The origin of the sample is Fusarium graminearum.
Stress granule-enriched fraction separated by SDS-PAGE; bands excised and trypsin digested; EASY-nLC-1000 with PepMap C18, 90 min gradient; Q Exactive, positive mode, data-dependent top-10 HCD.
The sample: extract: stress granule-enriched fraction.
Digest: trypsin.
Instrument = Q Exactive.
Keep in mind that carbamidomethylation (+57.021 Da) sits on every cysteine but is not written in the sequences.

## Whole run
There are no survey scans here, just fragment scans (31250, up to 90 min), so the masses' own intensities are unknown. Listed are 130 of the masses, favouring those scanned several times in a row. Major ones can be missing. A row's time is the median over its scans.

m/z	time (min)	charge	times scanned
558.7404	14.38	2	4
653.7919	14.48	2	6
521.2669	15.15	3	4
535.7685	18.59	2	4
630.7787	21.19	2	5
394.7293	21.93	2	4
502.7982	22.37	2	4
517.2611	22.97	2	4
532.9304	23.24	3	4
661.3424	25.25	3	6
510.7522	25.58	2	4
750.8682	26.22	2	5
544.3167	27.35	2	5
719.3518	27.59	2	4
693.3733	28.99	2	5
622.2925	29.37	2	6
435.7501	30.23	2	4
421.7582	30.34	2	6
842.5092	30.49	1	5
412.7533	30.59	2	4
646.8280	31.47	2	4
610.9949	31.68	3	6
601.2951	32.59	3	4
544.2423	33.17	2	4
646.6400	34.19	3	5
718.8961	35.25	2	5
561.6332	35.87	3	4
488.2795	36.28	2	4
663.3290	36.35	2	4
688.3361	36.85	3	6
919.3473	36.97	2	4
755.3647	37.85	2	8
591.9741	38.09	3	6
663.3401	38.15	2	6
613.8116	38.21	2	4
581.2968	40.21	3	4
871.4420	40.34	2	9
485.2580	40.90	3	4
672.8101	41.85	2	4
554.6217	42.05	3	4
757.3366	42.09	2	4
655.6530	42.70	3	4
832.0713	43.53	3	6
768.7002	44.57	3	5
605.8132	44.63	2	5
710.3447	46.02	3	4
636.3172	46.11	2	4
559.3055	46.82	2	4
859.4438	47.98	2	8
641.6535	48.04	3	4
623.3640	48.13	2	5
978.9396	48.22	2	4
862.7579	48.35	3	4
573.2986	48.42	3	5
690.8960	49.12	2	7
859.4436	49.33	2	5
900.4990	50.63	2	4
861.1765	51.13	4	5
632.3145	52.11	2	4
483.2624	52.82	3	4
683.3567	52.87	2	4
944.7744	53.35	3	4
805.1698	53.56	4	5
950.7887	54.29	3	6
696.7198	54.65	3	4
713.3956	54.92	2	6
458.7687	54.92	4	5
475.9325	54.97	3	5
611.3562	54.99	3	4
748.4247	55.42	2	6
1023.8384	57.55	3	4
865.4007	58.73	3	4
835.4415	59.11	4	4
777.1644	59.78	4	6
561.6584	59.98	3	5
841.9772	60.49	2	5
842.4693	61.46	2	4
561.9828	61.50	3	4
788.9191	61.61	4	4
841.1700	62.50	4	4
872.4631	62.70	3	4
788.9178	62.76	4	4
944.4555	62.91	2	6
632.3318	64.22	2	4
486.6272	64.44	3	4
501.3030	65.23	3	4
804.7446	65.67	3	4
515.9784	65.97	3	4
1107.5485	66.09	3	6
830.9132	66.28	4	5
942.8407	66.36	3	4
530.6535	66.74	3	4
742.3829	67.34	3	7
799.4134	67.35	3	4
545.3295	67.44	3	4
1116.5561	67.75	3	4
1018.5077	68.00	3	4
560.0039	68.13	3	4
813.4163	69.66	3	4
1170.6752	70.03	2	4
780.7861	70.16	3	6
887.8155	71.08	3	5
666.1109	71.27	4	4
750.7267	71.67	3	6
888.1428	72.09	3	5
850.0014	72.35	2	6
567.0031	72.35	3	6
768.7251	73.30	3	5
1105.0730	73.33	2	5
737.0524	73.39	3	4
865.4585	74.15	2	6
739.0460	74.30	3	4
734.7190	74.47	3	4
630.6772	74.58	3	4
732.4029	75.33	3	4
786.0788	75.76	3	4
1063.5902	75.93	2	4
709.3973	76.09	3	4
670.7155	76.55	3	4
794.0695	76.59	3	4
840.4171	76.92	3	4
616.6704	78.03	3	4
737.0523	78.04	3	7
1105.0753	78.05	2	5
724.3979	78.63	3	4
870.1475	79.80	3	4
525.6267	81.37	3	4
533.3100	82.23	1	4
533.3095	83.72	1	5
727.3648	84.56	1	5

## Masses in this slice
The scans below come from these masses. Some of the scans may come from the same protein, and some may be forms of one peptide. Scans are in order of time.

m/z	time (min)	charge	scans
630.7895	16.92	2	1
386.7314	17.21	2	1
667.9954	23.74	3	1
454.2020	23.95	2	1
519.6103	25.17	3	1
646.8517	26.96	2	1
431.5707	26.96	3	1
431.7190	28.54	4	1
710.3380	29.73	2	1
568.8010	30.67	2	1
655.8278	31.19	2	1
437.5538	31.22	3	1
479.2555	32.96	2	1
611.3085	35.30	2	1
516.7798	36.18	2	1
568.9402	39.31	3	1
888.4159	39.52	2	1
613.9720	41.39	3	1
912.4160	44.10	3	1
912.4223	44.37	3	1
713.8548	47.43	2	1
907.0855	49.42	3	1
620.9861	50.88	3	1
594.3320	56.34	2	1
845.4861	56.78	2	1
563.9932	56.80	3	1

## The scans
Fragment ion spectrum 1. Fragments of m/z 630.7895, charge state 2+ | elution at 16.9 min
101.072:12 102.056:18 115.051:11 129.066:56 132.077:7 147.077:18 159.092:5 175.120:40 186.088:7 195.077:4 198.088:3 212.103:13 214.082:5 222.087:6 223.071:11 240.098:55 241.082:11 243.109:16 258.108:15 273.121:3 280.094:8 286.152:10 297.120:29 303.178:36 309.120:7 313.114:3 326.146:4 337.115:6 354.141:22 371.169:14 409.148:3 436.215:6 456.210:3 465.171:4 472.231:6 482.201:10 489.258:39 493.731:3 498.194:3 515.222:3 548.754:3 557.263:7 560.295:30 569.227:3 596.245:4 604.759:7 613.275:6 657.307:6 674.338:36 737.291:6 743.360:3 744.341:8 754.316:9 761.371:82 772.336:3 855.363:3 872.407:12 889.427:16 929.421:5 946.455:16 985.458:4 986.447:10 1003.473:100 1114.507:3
Suggested sequence: EQGGQSNAWQR (prob. 99%)
Interpreted peaks:
m/z 175.12: y1
m/z 303.18: y2
m/z 489.26: y3
m/z 560.30: y4
m/z 674.34: y5
m/z 761.37: y6
m/z 889.43: y7
m/z 946.46: y8
m/z 1003.47: y9
m/z 258.11: b2
m/z 286.15: y2-NH3
m/z 472.23: y3-NH3
m/z 657.31: y5-NH3
m/z 743.36: y6-H2O
m/z 744.34: y6-NH3
m/z 872.41: y7-NH3
m/z 436.22: y7-H2O(2+)
m/z 929.42: y8-NH3
m/z 985.46: y9-H2O
m/z 986.45: y9-NH3
m/z 493.73: y9-NH3(2+)
m/z 1114.51: y10-NH3
m/z 557.26: y10-H2O(2+)
m/z 240.10: b2-H2O
m/z 241.08: b2-NH3
m/z 297.12: b3-H2O
m/z 354.14: b4-H2O
m/z 482.20: b5-H2O
m/z 569.23: b6-H2O
m/z 754.32: b8-H2O
m/z 102.06: a1
m/z 115.05: int GG
m/z 186.09: int QG
m/z 243.11: int QGG
m/z 273.12: int GQS
m/z 371.17: int QGGQ
m/z 101.07: immonium Q
m/z 159.09: immonium W

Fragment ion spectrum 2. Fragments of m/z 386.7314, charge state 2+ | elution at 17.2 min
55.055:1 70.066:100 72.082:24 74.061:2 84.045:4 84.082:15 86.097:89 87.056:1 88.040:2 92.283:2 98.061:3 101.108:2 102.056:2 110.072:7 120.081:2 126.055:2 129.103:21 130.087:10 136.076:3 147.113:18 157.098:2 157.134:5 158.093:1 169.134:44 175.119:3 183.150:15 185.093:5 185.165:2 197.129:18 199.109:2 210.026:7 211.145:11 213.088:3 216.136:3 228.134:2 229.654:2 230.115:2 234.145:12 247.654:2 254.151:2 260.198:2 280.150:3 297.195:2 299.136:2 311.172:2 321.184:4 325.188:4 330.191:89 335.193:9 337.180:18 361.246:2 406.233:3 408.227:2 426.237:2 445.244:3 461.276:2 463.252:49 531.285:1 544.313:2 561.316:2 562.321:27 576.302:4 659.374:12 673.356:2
Suggested sequence: LPVGATSK (prob. 99%)
Interpreted peaks:
m/z 147.11: y1
m/z 234.15: y2
m/z 335.19: y3
m/z 406.23: y4
m/z 463.25: y5
m/z 562.32: y6
m/z 659.37: y7
m/z 330.19: y7(2+)
m/z 211.15: b2
m/z 129.10: y1-H2O
m/z 130.09: y1-NH3
m/z 216.14: y2-H2O
m/z 445.24: y5-H2O
m/z 544.31: y6-H2O
m/z 321.18: y7-H2O(2+)
m/z 183.15: a2
m/z 157.10: int VG
m/z 169.13: int PV-CO
m/z 197.13: int PV
m/z 228.13: int VGA
m/z 230.12: int GAT
m/z 254.15: int PVG
m/z 325.19: int PVGA
m/z 426.24: int PVGAT
m/z 70.07: immonium P
m/z 72.08: immonium V
m/z 74.06: immonium T
m/z 84.08: immonium K-NH3
m/z 86.10: immonium L/I
m/z 101.11: immonium K

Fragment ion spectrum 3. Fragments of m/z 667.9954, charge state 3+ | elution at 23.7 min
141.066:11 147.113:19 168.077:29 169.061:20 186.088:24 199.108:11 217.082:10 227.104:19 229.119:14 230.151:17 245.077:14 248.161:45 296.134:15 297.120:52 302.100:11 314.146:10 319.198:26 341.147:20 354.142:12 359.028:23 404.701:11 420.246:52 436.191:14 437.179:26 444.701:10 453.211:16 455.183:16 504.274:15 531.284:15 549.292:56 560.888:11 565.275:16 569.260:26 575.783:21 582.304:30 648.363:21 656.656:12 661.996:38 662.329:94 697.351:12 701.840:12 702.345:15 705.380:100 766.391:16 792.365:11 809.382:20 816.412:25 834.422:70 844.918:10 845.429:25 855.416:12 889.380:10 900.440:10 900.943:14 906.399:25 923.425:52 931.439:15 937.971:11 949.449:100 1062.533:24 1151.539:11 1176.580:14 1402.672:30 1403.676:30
Suggested sequence: QGQGTKPENLDEGVETATK (prob. 99%)
Interpreted peaks:
m/z 147.11: y1
m/z 248.16: y2
m/z 319.20: y3
m/z 420.25: y4
m/z 549.29: y5
m/z 648.36: y6
m/z 705.38: y7
m/z 834.42: y8
m/z 949.45: y9
m/z 1062.53: y10
m/z 1176.58: y11
m/z 1402.67: y13
m/z 701.84: y13(2+)
m/z 816.41: y15(2+)
m/z 844.92: y16(2+)
m/z 186.09: b2
m/z 314.15: b3
m/z 230.15: y2-H2O
m/z 531.28: y5-H2O
m/z 931.44: y9-H2O
m/z 900.44: y17-NH3(2+)
m/z 168.08: b2-H2O
m/z 169.06: b2-NH3
m/z 296.13: b3-H2O
m/z 297.12: b3-NH3
m/z 354.14: b4-NH3
m/z 582.30: b6-H2O
m/z 809.38: b8-NH3
m/z 404.70: b8-H2O(2+)
m/z 923.43: b9-NH3
m/z 1151.54: b11-NH3
m/z 575.78: b11-H2O(2+)
m/z 662.00: p-H2O(3+)
m/z 199.11: int PE-CO
m/z 217.08: int DE-CO
m/z 227.10: int PE
m/z 229.12: int LD
m/z 245.08: int DE
m/z 302.10: int DEG
m/z 341.15: int PEN
m/z 569.26: int PENLD
m/z 702.35: y13(2+) M+1
m/z 900.94: y17-NH3(2+) M+1
m/z 1403.68: y13 M+1

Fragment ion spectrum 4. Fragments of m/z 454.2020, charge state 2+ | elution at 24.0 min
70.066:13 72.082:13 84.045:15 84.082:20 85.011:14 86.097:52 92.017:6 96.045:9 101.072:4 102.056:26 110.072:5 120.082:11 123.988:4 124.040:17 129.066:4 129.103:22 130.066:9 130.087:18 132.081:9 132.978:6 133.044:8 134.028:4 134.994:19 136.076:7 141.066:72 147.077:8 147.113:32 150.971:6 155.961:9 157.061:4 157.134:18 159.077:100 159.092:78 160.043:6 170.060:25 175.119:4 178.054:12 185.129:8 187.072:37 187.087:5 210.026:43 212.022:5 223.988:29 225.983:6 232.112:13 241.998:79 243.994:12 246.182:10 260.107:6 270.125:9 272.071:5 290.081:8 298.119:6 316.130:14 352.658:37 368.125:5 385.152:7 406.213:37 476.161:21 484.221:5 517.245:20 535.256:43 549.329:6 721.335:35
Suggested sequence: GEWECVK (prob. 99%)
Interpreted peaks:
m/z 147.11: y1
m/z 246.18: y2
m/z 406.21: y3
m/z 535.26: y4
m/z 721.34: y5
m/z 187.07: b2
m/z 129.10: y1-H2O
m/z 130.09: y1-NH3
m/z 517.25: y4-H2O
m/z 352.66: y5-NH3(2+)
m/z 159.08: a2
m/z 476.16: int WEC
m/z 72.08: immonium V
m/z 84.05: immonium E-H2O
m/z 84.08: immonium K-NH3
m/z 102.06: immonium E
m/z 133.04: immonium C(cam)
m/z 159.09: immonium W

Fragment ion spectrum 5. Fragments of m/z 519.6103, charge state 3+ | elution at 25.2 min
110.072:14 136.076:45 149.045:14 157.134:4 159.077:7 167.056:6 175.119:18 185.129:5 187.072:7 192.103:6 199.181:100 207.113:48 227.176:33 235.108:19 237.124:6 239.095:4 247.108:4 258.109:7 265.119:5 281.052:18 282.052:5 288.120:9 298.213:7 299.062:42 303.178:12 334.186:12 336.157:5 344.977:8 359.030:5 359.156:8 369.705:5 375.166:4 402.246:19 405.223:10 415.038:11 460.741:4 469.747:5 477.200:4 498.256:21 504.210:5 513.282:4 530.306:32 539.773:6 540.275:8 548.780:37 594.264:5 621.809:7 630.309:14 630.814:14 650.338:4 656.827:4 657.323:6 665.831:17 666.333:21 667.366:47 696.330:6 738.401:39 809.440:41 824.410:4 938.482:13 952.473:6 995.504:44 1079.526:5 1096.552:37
Suggested sequence: IIAYTGEAAHQVQR (prob. 99%)
Interpreted peaks:
m/z 175.12: y1
m/z 303.18: y2
m/z 402.25: y3
m/z 530.31: y4
m/z 667.37: y5
m/z 334.19: y5(2+)
m/z 738.40: y6
m/z 369.71: y6(2+)
m/z 809.44: y7
m/z 405.22: y7(2+)
m/z 938.48: y8
m/z 469.75: y8(2+)
m/z 995.50: y9
m/z 498.26: y9(2+)
m/z 1096.55: y10
m/z 548.78: y10(2+)
m/z 630.31: y11(2+)
m/z 665.83: y12(2+)
m/z 227.18: b2
m/z 298.21: b3
m/z 513.28: y4-NH3
m/z 650.34: y5-NH3
m/z 460.74: y8-H2O(2+)
m/z 1079.53: y10-NH3
m/z 539.77: y10-H2O(2+)
m/z 656.83: y12-H2O(2+)
m/z 657.32: y12-NH3(2+)
m/z 199.18: a2
m/z 157.13: int IA-CO
m/z 159.08: int TG
m/z 185.13: int IA
m/z 187.07: int GE
m/z 207.11: int AY-CO
m/z 235.11: int AY
m/z 237.12: int YT-CO
m/z 247.11: int YT-H2O
m/z 258.11: int GEA
m/z 265.12: int YT
m/z 288.12: int TGE
m/z 336.16: int AYT
m/z 359.16: int TGEA
m/z 110.07: immonium H
m/z 136.08: immonium Y
m/z 630.81: y11(2+) M+1
m/z 666.33: y12(2+) M+1

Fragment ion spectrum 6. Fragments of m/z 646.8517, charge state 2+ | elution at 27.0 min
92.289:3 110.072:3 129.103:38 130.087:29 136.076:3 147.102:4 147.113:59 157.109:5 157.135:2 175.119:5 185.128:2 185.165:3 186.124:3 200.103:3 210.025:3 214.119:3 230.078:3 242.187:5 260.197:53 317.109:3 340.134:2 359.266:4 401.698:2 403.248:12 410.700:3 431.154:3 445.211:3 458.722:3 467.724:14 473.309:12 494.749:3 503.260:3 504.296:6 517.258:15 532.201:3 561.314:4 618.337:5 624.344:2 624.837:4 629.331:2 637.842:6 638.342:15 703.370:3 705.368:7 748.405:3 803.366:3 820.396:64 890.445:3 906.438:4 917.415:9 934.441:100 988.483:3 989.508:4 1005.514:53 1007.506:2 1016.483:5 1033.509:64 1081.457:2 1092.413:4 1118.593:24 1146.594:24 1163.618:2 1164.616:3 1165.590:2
Suggested sequence: RFVTGGSDNVLK (prob. 99%)
Interpreted peaks:
m/z 147.11: y1
m/z 260.20: y2
m/z 359.27: y3
m/z 473.31: y4
m/z 403.25: b3
m/z 504.30: b4
m/z 561.31: b5
m/z 618.34: b6
m/z 705.37: b7
m/z 820.40: b8
m/z 410.70: b8(2+)
m/z 934.44: b9
m/z 467.72: b9(2+)
m/z 1033.51: b10
m/z 517.26: b10(2+)
m/z 1146.59: b11
m/z 129.10: y1-H2O
m/z 130.09: y1-NH3
m/z 242.19: y2-H2O
m/z 1118.59: y11-H2O
m/z 803.37: b8-NH3
m/z 401.70: b8-H2O(2+)
m/z 917.42: b9-NH3
m/z 458.72: b9-H2O(2+)
m/z 1016.48: b10-NH3
m/z 906.44: a9
m/z 1005.51: a10
m/z 637.84: p-H2O(2+)
m/z 638.34: p-NH3(2+)
m/z 186.12: int NV-CO
m/z 214.12: int NV
m/z 230.08: int DN
m/z 317.11: int SDN

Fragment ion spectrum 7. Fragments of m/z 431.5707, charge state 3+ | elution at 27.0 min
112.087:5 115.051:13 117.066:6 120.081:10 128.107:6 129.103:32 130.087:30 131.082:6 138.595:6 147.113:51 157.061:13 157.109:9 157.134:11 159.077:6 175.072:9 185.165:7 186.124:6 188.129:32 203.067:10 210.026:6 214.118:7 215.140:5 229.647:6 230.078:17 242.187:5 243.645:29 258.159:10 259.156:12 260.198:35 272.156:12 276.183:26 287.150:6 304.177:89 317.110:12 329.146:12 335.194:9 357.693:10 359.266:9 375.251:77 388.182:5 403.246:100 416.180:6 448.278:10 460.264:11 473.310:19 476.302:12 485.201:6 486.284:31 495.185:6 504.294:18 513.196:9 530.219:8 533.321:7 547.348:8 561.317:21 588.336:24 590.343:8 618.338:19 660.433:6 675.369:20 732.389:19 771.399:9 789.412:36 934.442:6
Same neutral mass as scan 6, in a different charge state and at about the same time. Recurring here: that scan's b4, b5, b6, b9, y1, y2, y3 and y4.
Suggested sequence: RFVTGGSDNVLK (prob. 99%)
Interpreted peaks:
m/z 147.11: y1
m/z 260.20: y2
m/z 359.27: y3
m/z 473.31: y4
m/z 588.34: y5
m/z 675.37: y6
m/z 732.39: y7
m/z 789.41: y8
m/z 304.18: b2
m/z 403.25: b3
m/z 504.29: b4
m/z 561.32: b5
m/z 618.34: b6
m/z 934.44: b9
m/z 129.10: y1-H2O
m/z 130.09: y1-NH3
m/z 242.19: y2-H2O
m/z 357.69: y7-H2O(2+)
m/z 771.40: y8-H2O
m/z 287.15: b2-NH3
m/z 486.28: b4-H2O
m/z 243.65: b4-H2O(2+)
m/z 272.16: b5-H2O(2+)
m/z 276.18: a2
m/z 375.25: a3
m/z 476.30: a4
m/z 533.32: a5
m/z 590.34: a6
m/z 115.05: int GG
m/z 131.08: int TG-CO
m/z 159.08: int TG
m/z 175.07: int SD-CO
m/z 186.12: int NV-CO
m/z 203.07: int SD
m/z 214.12: int NV
m/z 230.08: int DN
m/z 317.11: int SDN
m/z 329.15: int DNV
m/z 416.18: int SDNV
m/z 112.09: immonium R-NH3
m/z 120.08: immonium F

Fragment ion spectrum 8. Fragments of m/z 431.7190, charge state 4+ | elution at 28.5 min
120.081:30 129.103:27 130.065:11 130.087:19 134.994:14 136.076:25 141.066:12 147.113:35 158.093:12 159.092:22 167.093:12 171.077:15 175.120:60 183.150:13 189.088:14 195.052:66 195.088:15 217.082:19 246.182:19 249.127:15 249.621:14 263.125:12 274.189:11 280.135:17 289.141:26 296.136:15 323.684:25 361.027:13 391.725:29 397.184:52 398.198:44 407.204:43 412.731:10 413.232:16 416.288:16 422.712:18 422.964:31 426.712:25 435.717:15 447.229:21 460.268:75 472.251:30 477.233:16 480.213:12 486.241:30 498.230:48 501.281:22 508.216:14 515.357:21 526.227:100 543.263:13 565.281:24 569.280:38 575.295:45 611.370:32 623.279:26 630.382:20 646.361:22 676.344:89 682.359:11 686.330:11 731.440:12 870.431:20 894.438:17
Suggested sequence: QEREPLTGHTDWVR (prob. 99%)
Interpreted peaks:
m/z 175.12: y1
m/z 274.19: y2
m/z 460.27: y3
m/z 575.30: y4
m/z 676.34: y5
m/z 407.20: y6(2+)
m/z 870.43: y7
m/z 435.72: y7(2+)
m/z 486.24: y8(2+)
m/z 158.09: y1-NH3
m/z 398.20: y6-H2O(2+)
m/z 426.71: y7-H2O(2+)
m/z 477.23: y8-H2O(2+)
m/z 397.18: b3-NH3
m/z 526.23: b4-NH3
m/z 263.13: b4-H2O(2+)
m/z 623.28: b5-NH3
m/z 894.44: b8-NH3
m/z 447.23: b8-H2O(2+)
m/z 167.09: int GH-CO
m/z 189.09: int TD-CO
m/z 195.09: int GH
m/z 217.08: int TD
m/z 296.14: int TGH
m/z 159.09: immonium W

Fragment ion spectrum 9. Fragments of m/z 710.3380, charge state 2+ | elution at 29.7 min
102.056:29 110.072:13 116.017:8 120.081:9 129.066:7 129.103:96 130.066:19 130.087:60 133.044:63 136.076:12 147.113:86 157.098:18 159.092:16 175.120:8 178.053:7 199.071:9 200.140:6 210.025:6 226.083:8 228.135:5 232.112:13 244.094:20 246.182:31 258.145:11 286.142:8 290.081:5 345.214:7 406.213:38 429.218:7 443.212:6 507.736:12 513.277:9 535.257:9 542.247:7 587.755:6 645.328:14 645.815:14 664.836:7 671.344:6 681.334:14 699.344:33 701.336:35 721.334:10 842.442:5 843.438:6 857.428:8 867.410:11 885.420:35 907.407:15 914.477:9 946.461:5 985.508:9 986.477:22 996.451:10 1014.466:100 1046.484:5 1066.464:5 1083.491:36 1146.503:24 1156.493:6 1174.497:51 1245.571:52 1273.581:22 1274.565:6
Compared with scan 4, the neutral mass is about 512.27 Da heavier. Shared peaks include scan 4's y1, y2, y3, y4 and y5. Moved by the same mass: scan 4's b2 to 699.34 (b6 here).
Suggested sequence: ENLRGEWECVK (prob. 99%)
Interpreted peaks:
m/z 147.11: y1
m/z 246.18: y2
m/z 406.21: y3
m/z 535.26: y4
m/z 721.33: y5
m/z 907.41: y7
m/z 645.82: y10(2+)
m/z 244.09: b2
m/z 513.28: b4
m/z 699.34: b6
m/z 885.42: b7
m/z 443.21: b7(2+)
m/z 1014.47: b8
m/z 507.74: b8(2+)
m/z 1174.50: b9
m/z 587.76: b9(2+)
m/z 1273.58: b10
m/z 129.10: y1-H2O
m/z 130.09: y1-NH3
m/z 1046.48: y8-NH3
m/z 226.08: b2-H2O
m/z 681.33: b6-H2O
m/z 867.41: b7-H2O
m/z 996.45: b8-H2O
m/z 1156.49: b9-H2O
m/z 102.06: a1
m/z 671.34: a6
m/z 857.43: a7
m/z 986.48: a8
m/z 1146.50: a9
m/z 1245.57: a10
m/z 701.34: p-H2O(2+)
m/z 200.14: int NL-CO
m/z 228.14: int NL
m/z 290.08: int EC
m/z 133.04: immonium C(cam)
m/z 159.09: immonium W

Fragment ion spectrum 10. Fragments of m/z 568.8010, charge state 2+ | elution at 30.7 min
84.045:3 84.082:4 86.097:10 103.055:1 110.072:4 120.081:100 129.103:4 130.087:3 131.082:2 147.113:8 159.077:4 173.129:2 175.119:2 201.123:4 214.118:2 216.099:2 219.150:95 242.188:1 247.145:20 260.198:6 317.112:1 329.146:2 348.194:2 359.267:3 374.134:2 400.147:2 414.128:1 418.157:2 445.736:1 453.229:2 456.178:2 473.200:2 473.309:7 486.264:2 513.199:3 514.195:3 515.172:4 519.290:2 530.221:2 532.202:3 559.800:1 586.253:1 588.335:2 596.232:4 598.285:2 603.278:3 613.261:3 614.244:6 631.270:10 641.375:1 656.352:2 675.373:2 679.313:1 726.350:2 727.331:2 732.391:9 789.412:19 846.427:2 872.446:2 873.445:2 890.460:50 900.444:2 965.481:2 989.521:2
Relative to scan 6, the neutral mass is about 156.10 Da lighter. The peaks in common include scan 6's y1, y2, y3 and y4. Moved by the same mass: that scan's b3 to 247.15 (b2 here), b4 to 348.19 (b3 here).
Suggested sequence: FVTGGSDNVLK (prob. 99%)
Interpreted peaks:
m/z 147.11: y1
m/z 260.20: y2
m/z 359.27: y3
m/z 473.31: y4
m/z 588.34: y5
m/z 675.37: y6
m/z 732.39: y7
m/z 789.41: y8
m/z 890.46: y9
m/z 445.74: y9(2+)
m/z 989.52: y10
m/z 247.15: b2
m/z 348.19: b3
m/z 129.10: y1-H2O
m/z 130.09: y1-NH3
m/z 242.19: y2-H2O
m/z 872.45: y9-H2O
m/z 486.26: y10-H2O(2+)
m/z 219.15: a2
m/z 559.80: p-H2O(2+)
m/z 131.08: int TG-CO
m/z 159.08: int TG
m/z 173.13: int VT-CO
m/z 201.12: int VT
m/z 214.12: int NV
m/z 216.10: int TGG
m/z 317.11: int SDN
m/z 329.15: int DNV
m/z 374.13: int GSDN
m/z 84.08: immonium K-NH3
m/z 86.10: immonium L/I
m/z 120.08: immonium F

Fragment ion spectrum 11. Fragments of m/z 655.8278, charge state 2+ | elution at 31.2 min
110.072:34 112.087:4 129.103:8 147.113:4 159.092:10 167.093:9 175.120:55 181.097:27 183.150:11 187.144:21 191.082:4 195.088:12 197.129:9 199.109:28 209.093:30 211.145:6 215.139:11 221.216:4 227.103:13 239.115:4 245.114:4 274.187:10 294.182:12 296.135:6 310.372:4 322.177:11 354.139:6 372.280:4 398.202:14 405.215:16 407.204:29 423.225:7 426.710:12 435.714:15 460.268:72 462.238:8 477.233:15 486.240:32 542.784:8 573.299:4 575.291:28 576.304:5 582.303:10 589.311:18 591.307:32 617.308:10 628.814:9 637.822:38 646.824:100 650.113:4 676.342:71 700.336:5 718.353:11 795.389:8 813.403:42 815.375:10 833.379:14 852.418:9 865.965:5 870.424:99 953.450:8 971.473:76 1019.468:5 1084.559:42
Compared with scan 8, this peptide measures about 413.21 Da lighter. Recurring here: scan 8's y2, y3, y4, y5, y6(2+), y7, y7(2+) and y8(2+).
Suggested sequence: EPLTGHTDWVR (prob. 99%)
Interpreted peaks:
m/z 175.12: y1
m/z 274.19: y2
m/z 460.27: y3
m/z 575.29: y4
m/z 676.34: y5
m/z 813.40: y6
m/z 407.20: y6(2+)
m/z 870.42: y7
m/z 435.71: y7(2+)
m/z 971.47: y8
m/z 486.24: y8(2+)
m/z 1084.56: y9
m/z 542.78: y9(2+)
m/z 591.31: y10(2+)
m/z 227.10: b2
m/z 795.39: y6-H2O
m/z 398.20: y6-H2O(2+)
m/z 852.42: y7-H2O
m/z 426.71: y7-H2O(2+)
m/z 477.23: y8-H2O(2+)
m/z 582.30: y10-H2O(2+)
m/z 209.09: b2-H2O
m/z 322.18: b3-H2O
m/z 423.23: b4-H2O
m/z 617.31: b6-H2O
m/z 718.35: b7-H2O
m/z 833.38: b8-H2O
m/z 1019.47: b9-H2O
m/z 199.11: a2
m/z 646.82: p-H2O(2+)
m/z 167.09: int GH-CO
m/z 183.15: int PL-CO
m/z 187.14: int LT-CO
m/z 195.09: int GH
m/z 197.13: int LT-H2O
m/z 211.15: int PL
m/z 215.14: int LT
m/z 239.12: int HT
m/z 296.14: int TGH
m/z 354.14: int HTD
m/z 110.07: immonium H
m/z 112.09: immonium R-NH3
m/z 159.09: immonium W

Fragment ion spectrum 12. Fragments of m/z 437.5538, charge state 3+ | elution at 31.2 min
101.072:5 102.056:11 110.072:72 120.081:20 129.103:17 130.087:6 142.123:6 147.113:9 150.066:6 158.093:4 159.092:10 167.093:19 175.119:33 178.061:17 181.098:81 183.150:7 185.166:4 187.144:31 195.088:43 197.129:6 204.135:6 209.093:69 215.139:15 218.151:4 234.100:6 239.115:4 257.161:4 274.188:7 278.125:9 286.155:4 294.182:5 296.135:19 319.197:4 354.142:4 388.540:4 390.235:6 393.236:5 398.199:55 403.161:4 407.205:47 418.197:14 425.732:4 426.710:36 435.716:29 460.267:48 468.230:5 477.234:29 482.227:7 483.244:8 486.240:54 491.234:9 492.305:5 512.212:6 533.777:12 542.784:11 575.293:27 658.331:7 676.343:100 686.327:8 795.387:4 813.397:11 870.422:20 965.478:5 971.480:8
The same neutral mass as scan 11, in a different charge state and at about the same time. Shared peaks include that scan's y5, y6, y6(2+), y7, y7(2+), y8, y8(2+) and y9(2+).
Suggested sequence: EPLTGHTDWVR (prob. 99%)
Interpreted peaks:
m/z 175.12: y1
m/z 274.19: y2
m/z 460.27: y3
m/z 575.29: y4
m/z 676.34: y5
m/z 813.40: y6
m/z 407.21: y6(2+)
m/z 870.42: y7
m/z 435.72: y7(2+)
m/z 971.48: y8
m/z 486.24: y8(2+)
m/z 542.78: y9(2+)
m/z 158.09: y1-NH3
m/z 257.16: y2-NH3
m/z 658.33: y5-H2O
m/z 795.39: y6-H2O
m/z 398.20: y6-H2O(2+)
m/z 426.71: y7-H2O(2+)
m/z 477.23: y8-H2O(2+)
m/z 533.78: y9-H2O(2+)
m/z 209.09: b2-H2O
m/z 102.06: a1
m/z 167.09: int GH-CO
m/z 187.14: int LT-CO
m/z 195.09: int GH
m/z 197.13: int LT-H2O
m/z 215.14: int LT
m/z 239.12: int HT
m/z 278.13: int TGH-H2O
m/z 286.16: int WV
m/z 296.14: int TGH
m/z 354.14: int HTD
m/z 403.16: int TDW
m/z 110.07: immonium H
m/z 159.09: immonium W

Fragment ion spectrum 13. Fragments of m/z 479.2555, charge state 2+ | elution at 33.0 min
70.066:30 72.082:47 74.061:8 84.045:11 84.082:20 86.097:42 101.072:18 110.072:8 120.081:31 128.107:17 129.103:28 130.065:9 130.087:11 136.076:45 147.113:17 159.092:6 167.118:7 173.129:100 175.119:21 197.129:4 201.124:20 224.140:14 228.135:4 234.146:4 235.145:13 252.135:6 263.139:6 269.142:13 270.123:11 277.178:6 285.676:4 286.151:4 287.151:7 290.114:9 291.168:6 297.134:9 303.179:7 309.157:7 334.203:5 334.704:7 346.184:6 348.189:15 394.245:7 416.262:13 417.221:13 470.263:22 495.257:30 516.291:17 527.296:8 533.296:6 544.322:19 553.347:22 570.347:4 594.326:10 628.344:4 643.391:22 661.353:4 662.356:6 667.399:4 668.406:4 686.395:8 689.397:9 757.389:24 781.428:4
Suggested sequence: TVYVFGGSK (prob. 99%)
Interpreted peaks:
m/z 147.11: y1
m/z 234.15: y2
m/z 291.17: y3
m/z 348.19: y4
m/z 495.26: y5
m/z 594.33: y6
m/z 757.39: y7
m/z 201.12: b2
m/z 129.10: y1-H2O
m/z 130.09: y1-NH3
m/z 74.06: a1
m/z 173.13: a2
m/z 72.08: immonium V
m/z 84.08: immonium K-NH3
m/z 120.08: immonium F
m/z 136.08: immonium Y

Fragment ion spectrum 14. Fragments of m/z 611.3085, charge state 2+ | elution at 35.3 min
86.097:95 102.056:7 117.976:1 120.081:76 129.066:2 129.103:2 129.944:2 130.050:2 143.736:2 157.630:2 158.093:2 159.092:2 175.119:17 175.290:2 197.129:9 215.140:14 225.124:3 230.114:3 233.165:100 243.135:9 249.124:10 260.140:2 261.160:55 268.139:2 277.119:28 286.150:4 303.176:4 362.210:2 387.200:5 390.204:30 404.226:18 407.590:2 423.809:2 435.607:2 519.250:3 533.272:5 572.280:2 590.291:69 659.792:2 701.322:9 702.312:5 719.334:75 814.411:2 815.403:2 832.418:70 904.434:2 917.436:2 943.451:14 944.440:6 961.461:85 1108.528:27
Suggested sequence: IFEIEGETQR (prob. 99%)
Interpreted peaks:
m/z 175.12: y1
m/z 303.18: y2
m/z 404.23: y3
m/z 533.27: y4
m/z 590.29: y5
m/z 719.33: y6
m/z 832.42: y7
m/z 961.46: y8
m/z 1108.53: y9
m/z 261.16: b2
m/z 390.20: b3
m/z 158.09: y1-NH3
m/z 286.15: y2-NH3
m/z 387.20: y3-NH3
m/z 572.28: y5-H2O
m/z 701.32: y6-H2O
m/z 702.31: y6-NH3
m/z 814.41: y7-H2O
m/z 943.45: y8-H2O
m/z 944.44: y8-NH3
m/z 233.17: a2
m/z 362.21: a3
m/z 215.14: int EI-CO
m/z 225.12: int EI-H2O
m/z 230.11: int TQ
m/z 243.14: int EI
m/z 249.12: int FE-CO
m/z 277.12: int FE
m/z 519.25: int FEIE
m/z 86.10: immonium L/I
m/z 102.06: immonium E
m/z 120.08: immonium F

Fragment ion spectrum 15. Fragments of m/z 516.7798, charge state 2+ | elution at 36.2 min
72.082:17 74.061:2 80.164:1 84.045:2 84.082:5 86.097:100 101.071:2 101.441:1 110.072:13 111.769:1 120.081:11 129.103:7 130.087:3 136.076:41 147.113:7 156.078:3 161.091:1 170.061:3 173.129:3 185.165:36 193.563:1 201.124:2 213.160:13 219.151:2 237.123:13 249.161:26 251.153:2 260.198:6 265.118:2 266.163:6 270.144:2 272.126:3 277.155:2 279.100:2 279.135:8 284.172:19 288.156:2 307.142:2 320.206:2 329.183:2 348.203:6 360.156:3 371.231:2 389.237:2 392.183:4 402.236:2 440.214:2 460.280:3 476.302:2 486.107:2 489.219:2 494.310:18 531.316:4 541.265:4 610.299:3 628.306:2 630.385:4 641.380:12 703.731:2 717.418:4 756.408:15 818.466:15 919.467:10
Suggested sequence: IYDFPLHK (prob. 99%)
Interpreted peaks:
m/z 147.11: y1
m/z 284.17: y2
m/z 494.31: y4
m/z 641.38: y5
m/z 756.41: y6
m/z 919.47: y7
m/z 277.16: b2
m/z 392.18: b3
m/z 129.10: y1-H2O
m/z 130.09: y1-NH3
m/z 266.16: y2-H2O
m/z 476.30: y4-H2O
m/z 249.16: a2
m/z 251.15: int LH
m/z 279.10: int YD
m/z 348.20: int PLH
m/z 360.16: int DFP
m/z 84.08: immonium K-NH3
m/z 86.10: immonium L/I
m/z 110.07: immonium H
m/z 120.08: immonium F
m/z 136.08: immonium Y

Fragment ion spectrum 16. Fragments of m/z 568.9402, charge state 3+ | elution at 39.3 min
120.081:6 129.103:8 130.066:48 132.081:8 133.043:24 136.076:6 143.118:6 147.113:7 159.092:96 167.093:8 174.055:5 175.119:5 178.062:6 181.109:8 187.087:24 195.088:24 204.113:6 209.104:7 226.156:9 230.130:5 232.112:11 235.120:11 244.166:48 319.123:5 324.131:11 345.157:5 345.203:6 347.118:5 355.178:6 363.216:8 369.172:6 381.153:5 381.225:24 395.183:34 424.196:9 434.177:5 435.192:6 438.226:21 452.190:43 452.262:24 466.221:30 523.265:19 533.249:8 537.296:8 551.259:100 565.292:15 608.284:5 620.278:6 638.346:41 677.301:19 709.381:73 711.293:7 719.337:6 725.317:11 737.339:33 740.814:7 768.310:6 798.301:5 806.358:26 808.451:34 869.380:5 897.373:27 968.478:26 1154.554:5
Suggested sequence: GHEGAVWCVAWAHPK (prob. 99%)
Interpreted peaks:
m/z 147.11: y1
m/z 244.17: y2
m/z 381.23: y3
m/z 452.26: y4
m/z 638.35: y5
m/z 709.38: y6
m/z 808.45: y7
m/z 968.48: y8
m/z 1154.55: y9
m/z 195.09: b2
m/z 324.13: b3
m/z 381.15: b4
m/z 452.19: b5
m/z 551.26: b6
m/z 737.34: b7
m/z 369.17: b7(2+)
m/z 897.37: b8
m/z 129.10: y1-H2O
m/z 226.16: y2-H2O
m/z 363.22: y3-H2O
m/z 434.18: b5-H2O
m/z 533.25: b6-H2O
m/z 167.09: a2
m/z 424.20: a5
m/z 523.27: a6
m/z 869.38: a8
m/z 181.11: int AH-CO
m/z 209.10: int AH
m/z 235.12: int HP
m/z 319.12: int WC-CO
m/z 347.12: int WC
m/z 395.18: int WAH
m/z 466.22: int AWAH
m/z 133.04: immonium C(cam)
m/z 159.09: immonium W

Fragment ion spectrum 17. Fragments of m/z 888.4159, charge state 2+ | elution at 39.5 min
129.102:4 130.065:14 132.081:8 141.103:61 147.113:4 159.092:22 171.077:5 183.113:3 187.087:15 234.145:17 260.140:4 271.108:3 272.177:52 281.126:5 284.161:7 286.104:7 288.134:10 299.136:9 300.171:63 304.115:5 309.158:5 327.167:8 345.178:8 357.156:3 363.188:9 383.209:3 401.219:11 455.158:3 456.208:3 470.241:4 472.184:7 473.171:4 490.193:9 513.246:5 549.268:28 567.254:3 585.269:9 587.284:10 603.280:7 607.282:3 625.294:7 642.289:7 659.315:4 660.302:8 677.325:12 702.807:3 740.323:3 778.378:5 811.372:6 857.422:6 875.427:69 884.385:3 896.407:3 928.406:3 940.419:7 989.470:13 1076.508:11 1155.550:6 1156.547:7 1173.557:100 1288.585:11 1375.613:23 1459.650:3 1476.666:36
Suggested sequence: IWTSDPSNPTQWESK (prob. 99%)
Interpreted peaks:
m/z 147.11: y1
m/z 234.15: y2
m/z 363.19: y3
m/z 549.27: y4
m/z 677.33: y5
m/z 778.38: y6
m/z 875.43: y7
m/z 989.47: y8
m/z 1076.51: y9
m/z 1173.56: y10
m/z 587.28: y10(2+)
m/z 1288.59: y11
m/z 1375.61: y12
m/z 1476.67: y13
m/z 300.17: b2
m/z 401.22: b3
m/z 603.28: b5
m/z 129.10: y1-H2O
m/z 345.18: y3-H2O
m/z 659.32: y5-H2O
m/z 660.30: y5-NH3
m/z 857.42: y7-H2O
m/z 1155.55: y10-H2O
m/z 1459.65: y13-NH3
m/z 383.21: b3-H2O
m/z 470.24: b4-H2O
m/z 585.27: b5-H2O
m/z 884.39: b8-NH3
m/z 272.18: a2
m/z 260.14: int WT-CO
m/z 281.13: int PSN-H2O
m/z 286.10: int TSD-H2O
m/z 288.13: int WT
m/z 299.14: int PSN
m/z 304.12: int TSD
m/z 309.16: int PTQ-H2O
m/z 327.17: int PTQ
m/z 490.19: int WTSD
m/z 513.25: int PTQW
m/z 625.29: int PSNPTQ
m/z 642.29: int PTQWE
m/z 159.09: immonium W
m/z 1156.55: y10-H2O M+1

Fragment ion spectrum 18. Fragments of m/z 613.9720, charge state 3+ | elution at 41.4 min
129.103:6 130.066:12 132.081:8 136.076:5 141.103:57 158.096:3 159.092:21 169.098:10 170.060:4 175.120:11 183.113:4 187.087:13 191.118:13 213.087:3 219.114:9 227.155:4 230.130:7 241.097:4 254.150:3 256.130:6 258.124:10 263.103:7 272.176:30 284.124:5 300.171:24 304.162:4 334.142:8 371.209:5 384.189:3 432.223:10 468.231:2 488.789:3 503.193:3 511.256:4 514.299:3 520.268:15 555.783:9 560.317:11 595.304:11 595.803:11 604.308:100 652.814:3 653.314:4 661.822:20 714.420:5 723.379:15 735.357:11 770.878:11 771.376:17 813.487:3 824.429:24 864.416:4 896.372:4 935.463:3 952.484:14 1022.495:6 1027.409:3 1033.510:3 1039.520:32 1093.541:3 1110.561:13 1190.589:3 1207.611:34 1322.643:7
Suggested sequence: IWAFDPASQTYKQER (prob. 99%)
Interpreted peaks:
m/z 175.12: y1
m/z 304.16: y2
m/z 432.22: y3
m/z 560.32: y4
m/z 723.38: y5
m/z 824.43: y6
m/z 952.48: y7
m/z 1039.52: y8
m/z 520.27: y8(2+)
m/z 1110.56: y9
m/z 555.78: y9(2+)
m/z 1207.61: y10
m/z 604.31: y10(2+)
m/z 1322.64: y11
m/z 661.82: y11(2+)
m/z 735.36: y12(2+)
m/z 770.88: y13(2+)
m/z 300.17: b2
m/z 371.21: b3
m/z 935.46: y7-NH3
m/z 468.23: y7-NH3(2+)
m/z 1022.50: y8-NH3
m/z 511.26: y8-H2O(2+)
m/z 1093.54: y9-NH3
m/z 1190.59: y10-NH3
m/z 595.30: y10-H2O(2+)
m/z 652.81: y11-H2O(2+)
m/z 653.31: y11-NH3(2+)
m/z 272.18: a2
m/z 141.10: int PA-CO
m/z 169.10: int PA
m/z 191.12: int AF-CO
m/z 213.09: int DP
m/z 219.11: int AF
m/z 230.13: int WA-CO
m/z 256.13: int PAS
m/z 258.12: int WA
m/z 263.10: int FD
m/z 284.12: int DPA
m/z 334.14: int AFD
m/z 384.19: int PASQ
m/z 136.08: immonium Y
m/z 159.09: immonium W
m/z 595.80: y10-H2O(2+) M+1
m/z 771.38: y13(2+) M+1

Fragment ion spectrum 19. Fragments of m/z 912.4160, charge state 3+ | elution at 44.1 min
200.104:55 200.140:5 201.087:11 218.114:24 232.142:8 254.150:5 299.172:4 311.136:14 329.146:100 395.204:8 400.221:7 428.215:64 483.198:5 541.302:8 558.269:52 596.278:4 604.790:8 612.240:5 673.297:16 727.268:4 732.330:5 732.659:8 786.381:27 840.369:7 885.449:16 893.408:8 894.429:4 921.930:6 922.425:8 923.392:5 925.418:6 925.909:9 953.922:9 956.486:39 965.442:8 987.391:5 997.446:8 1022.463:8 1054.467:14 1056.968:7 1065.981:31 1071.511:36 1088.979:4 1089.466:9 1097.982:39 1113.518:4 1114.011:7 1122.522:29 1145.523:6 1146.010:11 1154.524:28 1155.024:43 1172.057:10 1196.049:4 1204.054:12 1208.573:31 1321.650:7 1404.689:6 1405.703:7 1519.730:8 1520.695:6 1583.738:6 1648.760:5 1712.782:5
Suggested sequence: [Acetyl]-SAQVISNSGHEDM[Oxidation]IHDAVLDYYGR (prob. 99%)
Interpreted peaks:
m/z 232.14: y2
m/z 395.20: y3
m/z 558.27: y4
m/z 673.30: y5
m/z 786.38: y6
m/z 885.45: y7
m/z 956.49: y8
m/z 1071.51: y9
m/z 1208.57: y10
m/z 604.79: y10(2+)
m/z 1321.65: y11
m/z 1583.74: y13
m/z 1712.78: y14
m/z 925.42: y15(2+)
m/z 953.92: y16(2+)
m/z 997.45: y17(2+)
m/z 1054.47: y18(2+)
m/z 1097.98: y19(2+)
m/z 1154.52: y20(2+)
m/z 1204.05: y21(2+)
m/z 201.09: b2
m/z 329.15: b3
m/z 428.22: b4
m/z 541.30: b5
m/z 925.91: b17(2+)
m/z 596.28: y10-NH3(2+)
m/z 1404.69: y12-CH4SO
m/z 1519.73: y13-CH4SO
m/z 1648.76: y14-CH4SO
m/z 921.93: y16-CH4SO(2+)
m/z 965.44: y17-CH4SO(2+)
m/z 1022.46: y18-CH4SO(2+)
m/z 1065.98: y19-CH4SO(2+)
m/z 1088.98: y19-H2O(2+)
m/z 1089.47: y19-NH3(2+)
m/z 1122.52: y20-CH4SO(2+)
m/z 1145.52: y20-H2O(2+)
m/z 1146.01: y20-NH3(2+)
m/z 1172.06: y21-CH4SO(2+)
m/z 311.14: b3-H2O
m/z 400.22: a4
m/z 200.10: int AQ
m/z 299.17: int AQV
m/z 922.43: y16-CH4SO(2+) M+1
m/z 1155.02: y20(2+) M+1
m/z 1405.70: y12-CH4SO M+1

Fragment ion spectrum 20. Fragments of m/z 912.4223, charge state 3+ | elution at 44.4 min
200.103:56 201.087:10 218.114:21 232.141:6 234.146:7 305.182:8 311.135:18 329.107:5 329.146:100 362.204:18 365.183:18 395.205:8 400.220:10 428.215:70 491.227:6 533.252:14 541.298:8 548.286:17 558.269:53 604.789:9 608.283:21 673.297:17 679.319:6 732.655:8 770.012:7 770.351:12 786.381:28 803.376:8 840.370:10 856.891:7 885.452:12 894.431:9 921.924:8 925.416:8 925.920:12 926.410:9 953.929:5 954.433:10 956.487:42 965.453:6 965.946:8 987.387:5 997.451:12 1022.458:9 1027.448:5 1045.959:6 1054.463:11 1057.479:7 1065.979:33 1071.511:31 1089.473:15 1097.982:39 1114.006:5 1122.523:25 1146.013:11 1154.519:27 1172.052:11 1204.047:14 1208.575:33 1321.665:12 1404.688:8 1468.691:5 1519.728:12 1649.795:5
The same precursor as scan 19 and at about the same time. Recurring here: scan 19's y11, y15(2+), y16(2+), y17(2+), y18(2+), y19(2+), y20(2+) and y21(2+).
Suggested sequence: [Acetyl]-SAQVISNSGHEDM[Oxidation]IHDAVLDYYGR (prob. 90%)
Interpreted peaks:
m/z 232.14: y2
m/z 395.21: y3
m/z 558.27: y4
m/z 673.30: y5
m/z 786.38: y6
m/z 885.45: y7
m/z 956.49: y8
m/z 1071.51: y9
m/z 1208.58: y10
m/z 604.79: y10(2+)
m/z 1321.67: y11
m/z 1468.69: y12
m/z 856.89: y14(2+)
m/z 925.42: y15(2+)
m/z 953.93: y16(2+)
m/z 997.45: y17(2+)
m/z 1054.46: y18(2+)
m/z 1097.98: y19(2+)
m/z 1154.52: y20(2+)
m/z 1204.05: y21(2+)
m/z 201.09: b2
m/z 329.15: b3
m/z 428.22: b4
m/z 541.30: b5
m/z 1404.69: y12-CH4SO
m/z 1519.73: y13-CH4SO
m/z 921.92: y16-CH4SO(2+)
m/z 1022.46: y18-CH4SO(2+)
m/z 1045.96: y18-NH3(2+)
m/z 1065.98: y19-CH4SO(2+)
m/z 1122.52: y20-CH4SO(2+)
m/z 1146.01: y20-NH3(2+)
m/z 1172.05: y21-CH4SO(2+)
m/z 311.14: b3-H2O
m/z 400.22: a4
m/z 200.10: int AQ
m/z 925.92: y15(2+) M+1
m/z 954.43: y16(2+) M+1

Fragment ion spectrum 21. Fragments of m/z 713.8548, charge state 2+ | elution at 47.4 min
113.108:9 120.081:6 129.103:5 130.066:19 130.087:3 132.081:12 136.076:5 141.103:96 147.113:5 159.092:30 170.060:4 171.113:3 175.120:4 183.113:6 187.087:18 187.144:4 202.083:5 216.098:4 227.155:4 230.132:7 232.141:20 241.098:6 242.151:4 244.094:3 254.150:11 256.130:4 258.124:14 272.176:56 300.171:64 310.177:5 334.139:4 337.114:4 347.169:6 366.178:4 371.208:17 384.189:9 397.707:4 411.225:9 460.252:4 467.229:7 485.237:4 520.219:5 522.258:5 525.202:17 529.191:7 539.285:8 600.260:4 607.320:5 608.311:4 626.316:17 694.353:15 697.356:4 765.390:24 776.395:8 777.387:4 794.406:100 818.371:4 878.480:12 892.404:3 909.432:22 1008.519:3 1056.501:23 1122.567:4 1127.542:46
Relative to scan 18, the neutral mass is about 413.20 Da lighter. The peaks in common include that scan's b2 and b3. Shifted by that mass: that scan's y4 to 147.11 (y1 here), y5 to 310.18 (y2 here), y6 to 411.23 (y3 here), y7 to 539.29 (y4 here), y8 to 626.32 (y5 here).
Suggested sequence: IWAFDPASQTYK (prob. 99%)
Interpreted peaks:
m/z 147.11: y1
m/z 310.18: y2
m/z 411.23: y3
m/z 539.29: y4
m/z 626.32: y5
m/z 697.36: y6
m/z 794.41: y7
m/z 397.71: y7(2+)
m/z 909.43: y8
m/z 1056.50: y9
m/z 1127.54: y10
m/z 300.17: b2
m/z 371.21: b3
m/z 129.10: y1-H2O
m/z 130.09: y1-NH3
m/z 522.26: y4-NH3
m/z 608.31: y5-H2O
m/z 776.40: y7-H2O
m/z 777.39: y7-NH3
m/z 892.40: y8-NH3
m/z 272.18: a2
m/z 216.10: int SQ
m/z 230.13: int WA-CO
m/z 256.13: int PAS
m/z 258.12: int WA
m/z 334.14: int AFD
m/z 384.19: int PASQ
m/z 485.24: int PASQT
m/z 520.22: int WAFD
m/z 120.08: immonium F
m/z 136.08: immonium Y
m/z 159.09: immonium W

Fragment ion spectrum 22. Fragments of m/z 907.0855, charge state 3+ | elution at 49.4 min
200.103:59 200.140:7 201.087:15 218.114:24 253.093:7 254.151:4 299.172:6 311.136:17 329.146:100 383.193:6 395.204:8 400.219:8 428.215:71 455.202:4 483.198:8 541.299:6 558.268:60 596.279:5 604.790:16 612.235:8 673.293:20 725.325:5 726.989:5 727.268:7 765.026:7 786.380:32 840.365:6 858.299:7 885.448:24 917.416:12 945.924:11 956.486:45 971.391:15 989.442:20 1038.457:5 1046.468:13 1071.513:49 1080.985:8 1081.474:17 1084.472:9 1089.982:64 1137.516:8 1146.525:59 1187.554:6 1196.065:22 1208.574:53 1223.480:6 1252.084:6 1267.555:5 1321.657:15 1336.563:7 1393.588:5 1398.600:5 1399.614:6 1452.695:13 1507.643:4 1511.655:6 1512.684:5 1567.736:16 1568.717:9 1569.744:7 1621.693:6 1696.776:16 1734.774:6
Against scan 19, the neutral mass is about 15.99 Da lighter. The peaks in common include scan 19's y5, y6, y7, y8, y9, y10, y10(2+) and y11. Moved by the same mass, divided by the ion's charge: scan 19's y13 to 1567.74, y14 to 1696.78, y15(2+) to 917.42, y16(2+) to 945.92, y17(2+) to 989.44.
Suggested sequence: [Acetyl]-SAQVISNSGHEDMIHDAVLDYYGR (prob. 99%)
Interpreted peaks:
m/z 395.20: y3
m/z 558.27: y4
m/z 673.29: y5
m/z 786.38: y6
m/z 885.45: y7
m/z 956.49: y8
m/z 1071.51: y9
m/z 1208.57: y10
m/z 604.79: y10(2+)
m/z 1321.66: y11
m/z 1452.70: y12
m/z 1567.74: y13
m/z 1696.78: y14
m/z 917.42: y15(2+)
m/z 945.92: y16(2+)
m/z 989.44: y17(2+)
m/z 1046.47: y18(2+)
m/z 1089.98: y19(2+)
m/z 1146.53: y20(2+)
m/z 1196.07: y21(2+)
m/z 201.09: b2
m/z 329.15: b3
m/z 428.22: b4
m/z 541.30: b5
m/z 1267.56: b12
m/z 1398.60: b13
m/z 596.28: y10-NH3(2+)
m/z 1080.99: y19-H2O(2+)
m/z 1137.52: y20-H2O(2+)
m/z 1187.55: y21-NH3(2+)
m/z 311.14: b3-H2O
m/z 400.22: a4
m/z 200.10: int AQ
m/z 253.09: int HD
m/z 299.17: int AQV
m/z 1399.61: b13 M+1

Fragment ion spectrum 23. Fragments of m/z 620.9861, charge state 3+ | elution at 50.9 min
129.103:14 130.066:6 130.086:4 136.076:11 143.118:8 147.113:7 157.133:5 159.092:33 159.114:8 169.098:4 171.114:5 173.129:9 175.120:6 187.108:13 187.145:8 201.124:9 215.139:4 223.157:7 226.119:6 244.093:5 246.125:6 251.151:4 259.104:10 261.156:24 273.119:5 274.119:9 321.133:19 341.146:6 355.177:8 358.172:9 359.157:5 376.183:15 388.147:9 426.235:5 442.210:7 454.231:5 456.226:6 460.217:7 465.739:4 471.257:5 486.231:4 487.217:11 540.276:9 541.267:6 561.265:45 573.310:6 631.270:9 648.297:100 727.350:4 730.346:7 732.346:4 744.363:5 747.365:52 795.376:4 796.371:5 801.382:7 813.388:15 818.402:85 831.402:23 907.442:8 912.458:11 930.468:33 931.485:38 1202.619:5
Suggested sequence: VSWSLSGNVLAVSGQDNK (prob. 99%)
Interpreted peaks:
m/z 147.11: y1
m/z 261.16: y2
m/z 376.18: y3
m/z 561.27: y5
m/z 648.30: y6
m/z 747.37: y7
m/z 818.40: y8
m/z 931.49: y9
m/z 187.11: b2
m/z 460.22: b4
m/z 573.31: b5
m/z 831.40: b8
m/z 930.47: b9
m/z 129.10: y1-H2O
m/z 130.09: y1-NH3
m/z 358.17: y3-H2O
m/z 359.16: y3-NH3
m/z 486.23: y4-H2O
m/z 487.22: y4-NH3
m/z 631.27: y6-NH3
m/z 801.38: y8-NH3
m/z 169.10: b2-H2O
m/z 355.18: b3-H2O
m/z 442.21: b4-H2O
m/z 813.39: b8-H2O
m/z 912.46: b9-H2O
m/z 159.11: a2
m/z 143.12: int AV-CO
m/z 171.11: int AV
m/z 173.13: int SL-CO
m/z 201.12: int SL
m/z 244.09: int QD
m/z 246.13: int SW-CO
m/z 259.10: int SGN
m/z 273.12: int SGQ
m/z 274.12: int SW
m/z 388.15: int SGQD
m/z 159.09: immonium W

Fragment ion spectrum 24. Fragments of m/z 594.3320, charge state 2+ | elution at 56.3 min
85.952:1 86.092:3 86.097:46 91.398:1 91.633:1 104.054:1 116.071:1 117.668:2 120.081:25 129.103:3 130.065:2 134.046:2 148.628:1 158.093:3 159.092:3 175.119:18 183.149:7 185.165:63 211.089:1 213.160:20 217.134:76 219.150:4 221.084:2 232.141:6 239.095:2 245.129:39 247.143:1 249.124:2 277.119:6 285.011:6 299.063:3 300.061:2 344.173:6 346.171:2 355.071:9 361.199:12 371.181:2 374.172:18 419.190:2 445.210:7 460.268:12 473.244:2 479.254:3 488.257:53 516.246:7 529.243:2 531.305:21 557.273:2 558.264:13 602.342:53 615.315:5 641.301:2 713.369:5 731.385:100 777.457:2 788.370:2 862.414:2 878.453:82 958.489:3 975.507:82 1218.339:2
Suggested sequence: VLPFEAAVWR (prob. 99%)
Interpreted peaks:
m/z 175.12: y1
m/z 361.20: y2
m/z 460.27: y3
m/z 531.31: y4
m/z 602.34: y5
m/z 731.39: y6
m/z 878.45: y7
m/z 975.51: y8
m/z 488.26: y8(2+)
m/z 213.16: b2
m/z 158.09: y1-NH3
m/z 344.17: y2-NH3
m/z 713.37: y6-H2O
m/z 479.25: y8-H2O(2+)
m/z 185.17: a2
m/z 217.13: int PF-CO
m/z 245.13: int PF
m/z 249.12: int FE-CO
m/z 277.12: int FE
m/z 374.17: int PFE
m/z 419.19: int FEAA
m/z 445.21: int PFEA
m/z 516.25: int PFEAA
m/z 615.32: int PFEAAV
m/z 86.10: immonium L/I
m/z 120.08: immonium F
m/z 159.09: immonium W

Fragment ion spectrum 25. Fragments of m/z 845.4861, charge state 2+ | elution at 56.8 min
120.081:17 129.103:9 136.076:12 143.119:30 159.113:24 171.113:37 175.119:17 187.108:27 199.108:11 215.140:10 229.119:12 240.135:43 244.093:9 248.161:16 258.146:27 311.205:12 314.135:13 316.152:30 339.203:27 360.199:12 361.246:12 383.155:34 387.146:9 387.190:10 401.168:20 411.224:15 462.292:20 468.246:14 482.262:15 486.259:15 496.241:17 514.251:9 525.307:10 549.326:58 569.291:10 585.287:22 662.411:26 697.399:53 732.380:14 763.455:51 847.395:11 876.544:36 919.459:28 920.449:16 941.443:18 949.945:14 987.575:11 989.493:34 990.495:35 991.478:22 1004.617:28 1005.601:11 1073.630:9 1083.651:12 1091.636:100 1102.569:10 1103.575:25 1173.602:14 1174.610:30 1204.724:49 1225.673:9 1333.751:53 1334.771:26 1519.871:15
Suggested sequence: AVSVELSQLTISTLTK (prob. 99%)
Interpreted peaks:
m/z 248.16: y2
m/z 361.25: y3
m/z 462.29: y4
m/z 549.33: y5
m/z 662.41: y6
m/z 763.46: y7
m/z 876.54: y8
m/z 1091.64: y10
m/z 1204.72: y11
m/z 1333.75: y12
m/z 1519.87: y14
m/z 171.11: b2
m/z 258.15: b3
m/z 486.26: b5
m/z 129.10: y1-H2O
m/z 987.58: y9-NH3
m/z 1073.63: y10-H2O
m/z 240.14: b3-H2O
m/z 339.20: b4-H2O
m/z 468.25: b5-H2O
m/z 143.12: a2
m/z 159.11: int VS-CO
m/z 187.11: int VS
m/z 215.14: int LT
m/z 229.12: int VE
m/z 316.15: int SVE

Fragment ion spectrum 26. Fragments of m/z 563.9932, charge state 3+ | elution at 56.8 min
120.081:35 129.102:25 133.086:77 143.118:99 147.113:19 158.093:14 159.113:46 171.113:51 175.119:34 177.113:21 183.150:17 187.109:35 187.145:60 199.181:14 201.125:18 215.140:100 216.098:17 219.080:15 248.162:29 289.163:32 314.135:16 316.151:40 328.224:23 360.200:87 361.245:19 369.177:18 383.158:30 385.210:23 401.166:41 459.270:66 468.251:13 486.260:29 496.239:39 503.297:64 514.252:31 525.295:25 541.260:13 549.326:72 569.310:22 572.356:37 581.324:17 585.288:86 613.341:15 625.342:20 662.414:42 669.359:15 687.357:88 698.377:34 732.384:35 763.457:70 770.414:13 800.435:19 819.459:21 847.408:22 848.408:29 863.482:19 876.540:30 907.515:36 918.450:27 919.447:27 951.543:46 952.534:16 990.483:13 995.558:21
Same neutral mass as scan 25, at another charge and at about the same time. Shared peaks include that scan's b2, b5, y2, y3, y5, y6, y7 and y8.
Suggested sequence: AVSVELSQLTISTLTK (prob. 99%)
Interpreted peaks:
m/z 147.11: y1
m/z 248.16: y2
m/z 361.25: y3
m/z 549.33: y5
m/z 662.41: y6
m/z 763.46: y7
m/z 876.54: y8
m/z 171.11: b2
m/z 486.26: b5
m/z 129.10: y1-H2O
m/z 468.25: b5-H2O
m/z 581.32: b6-H2O
m/z 143.12: a2
m/z 316.15: int SVE
m/z 328.22: int LTI

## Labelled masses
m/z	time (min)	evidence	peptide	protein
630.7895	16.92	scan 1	EQGGQSNAWQR	Protein transport protein SEC13 (A0A098DQU9)
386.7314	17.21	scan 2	LPVGATSK	ALA1
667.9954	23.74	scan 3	QGQGTKPENLDEGVETATK	ALA1
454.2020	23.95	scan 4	GEWECVK	Protein transport protein SEC13 (A0A098DQU9)
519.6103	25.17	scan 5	IIAYTGEAAHQVQR	ALA1
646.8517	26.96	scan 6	RFVTGGSDNVLK	Protein transport protein SEC13 (A0A098DQU9)
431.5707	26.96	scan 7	RFVTGGSDNVLK	Protein transport protein SEC13 (A0A098DQU9)
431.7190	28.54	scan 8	QEREPLTGHTDWVR	Protein transport protein SEC13 (A0A098DQU9)
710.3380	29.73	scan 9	ENLRGEWECVK	Protein transport protein SEC13 (A0A098DQU9)
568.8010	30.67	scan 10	FVTGGSDNVLK	Protein transport protein SEC13 (A0A098DQU9)
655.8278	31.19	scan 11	EPLTGHTDWVR	Protein transport protein SEC13 (A0A098DQU9)
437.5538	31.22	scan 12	EPLTGHTDWVR	Protein transport protein SEC13 (A0A098DQU9)
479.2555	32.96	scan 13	TVYVFGGSK	ALA1
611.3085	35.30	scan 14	IFEIEGETQR	Protein transport protein SEC13 (A0A098DQU9)
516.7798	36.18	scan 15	IYDFPLHK	Protein transport protein SEC13 (A0A098DQU9)
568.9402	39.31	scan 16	GHEGAVWCVAWAHPK	Protein transport protein SEC13 (A0A098DQU9)
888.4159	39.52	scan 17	IWTSDPSNPTQWESK	Protein transport protein SEC13 (A0A098DQU9)
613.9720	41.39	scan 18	IWAFDPASQTYKQER	Protein transport protein SEC13 (A0A098DQU9)
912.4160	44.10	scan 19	[Acetyl]-SAQVISNSGHEDM[Oxidation]IHDAVLDYYGR	Protein transport protein SEC13 (A0A098DQU9)
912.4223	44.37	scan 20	[Acetyl]-SAQVISNSGHEDM[Oxidation]IHDAVLDYYGR	Protein transport protein SEC13 (A0A098DQU9)
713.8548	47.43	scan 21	IWAFDPASQTYK	Protein transport protein SEC13 (A0A098DQU9)
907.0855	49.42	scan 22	[Acetyl]-SAQVISNSGHEDMIHDAVLDYYGR	Protein transport protein SEC13 (A0A098DQU9)
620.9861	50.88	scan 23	VSWSLSGNVLAVSGQDNK	Protein transport protein SEC13 (A0A098DQU9)
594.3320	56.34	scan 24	VLPFEAAVWR	Protein transport protein SEC13 (A0A098DQU9)
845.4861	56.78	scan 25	AVSVELSQLTISTLTK	ALA1
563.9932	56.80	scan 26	AVSVELSQLTISTLTK	ALA1

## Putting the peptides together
- Scans 1, 4, 6, 7, 8, 9, 10, 11, 12, 14, 15, 16, 17, 18, 19, 20, 21, 22, 23 and 24: 16 peptides of Protein transport protein SEC13 (FG09271.1, A0A098DQU9, Gibberella zeae). These scans cover residues 13-36, 49-58, 65-79, 98-116, 192-229, 254-296 and 302-312 of its 316 residues.
- Scans 2, 3, 5, 13, 25 and 26: 5 peptides of Alanine--tRNA ligase (ALA1, A0A4U9FCW1, Gibberella zeae). These scans cover residues 840-853, 880-895, 945-952, 969-977 and 1022-1040 of its 1048 residues.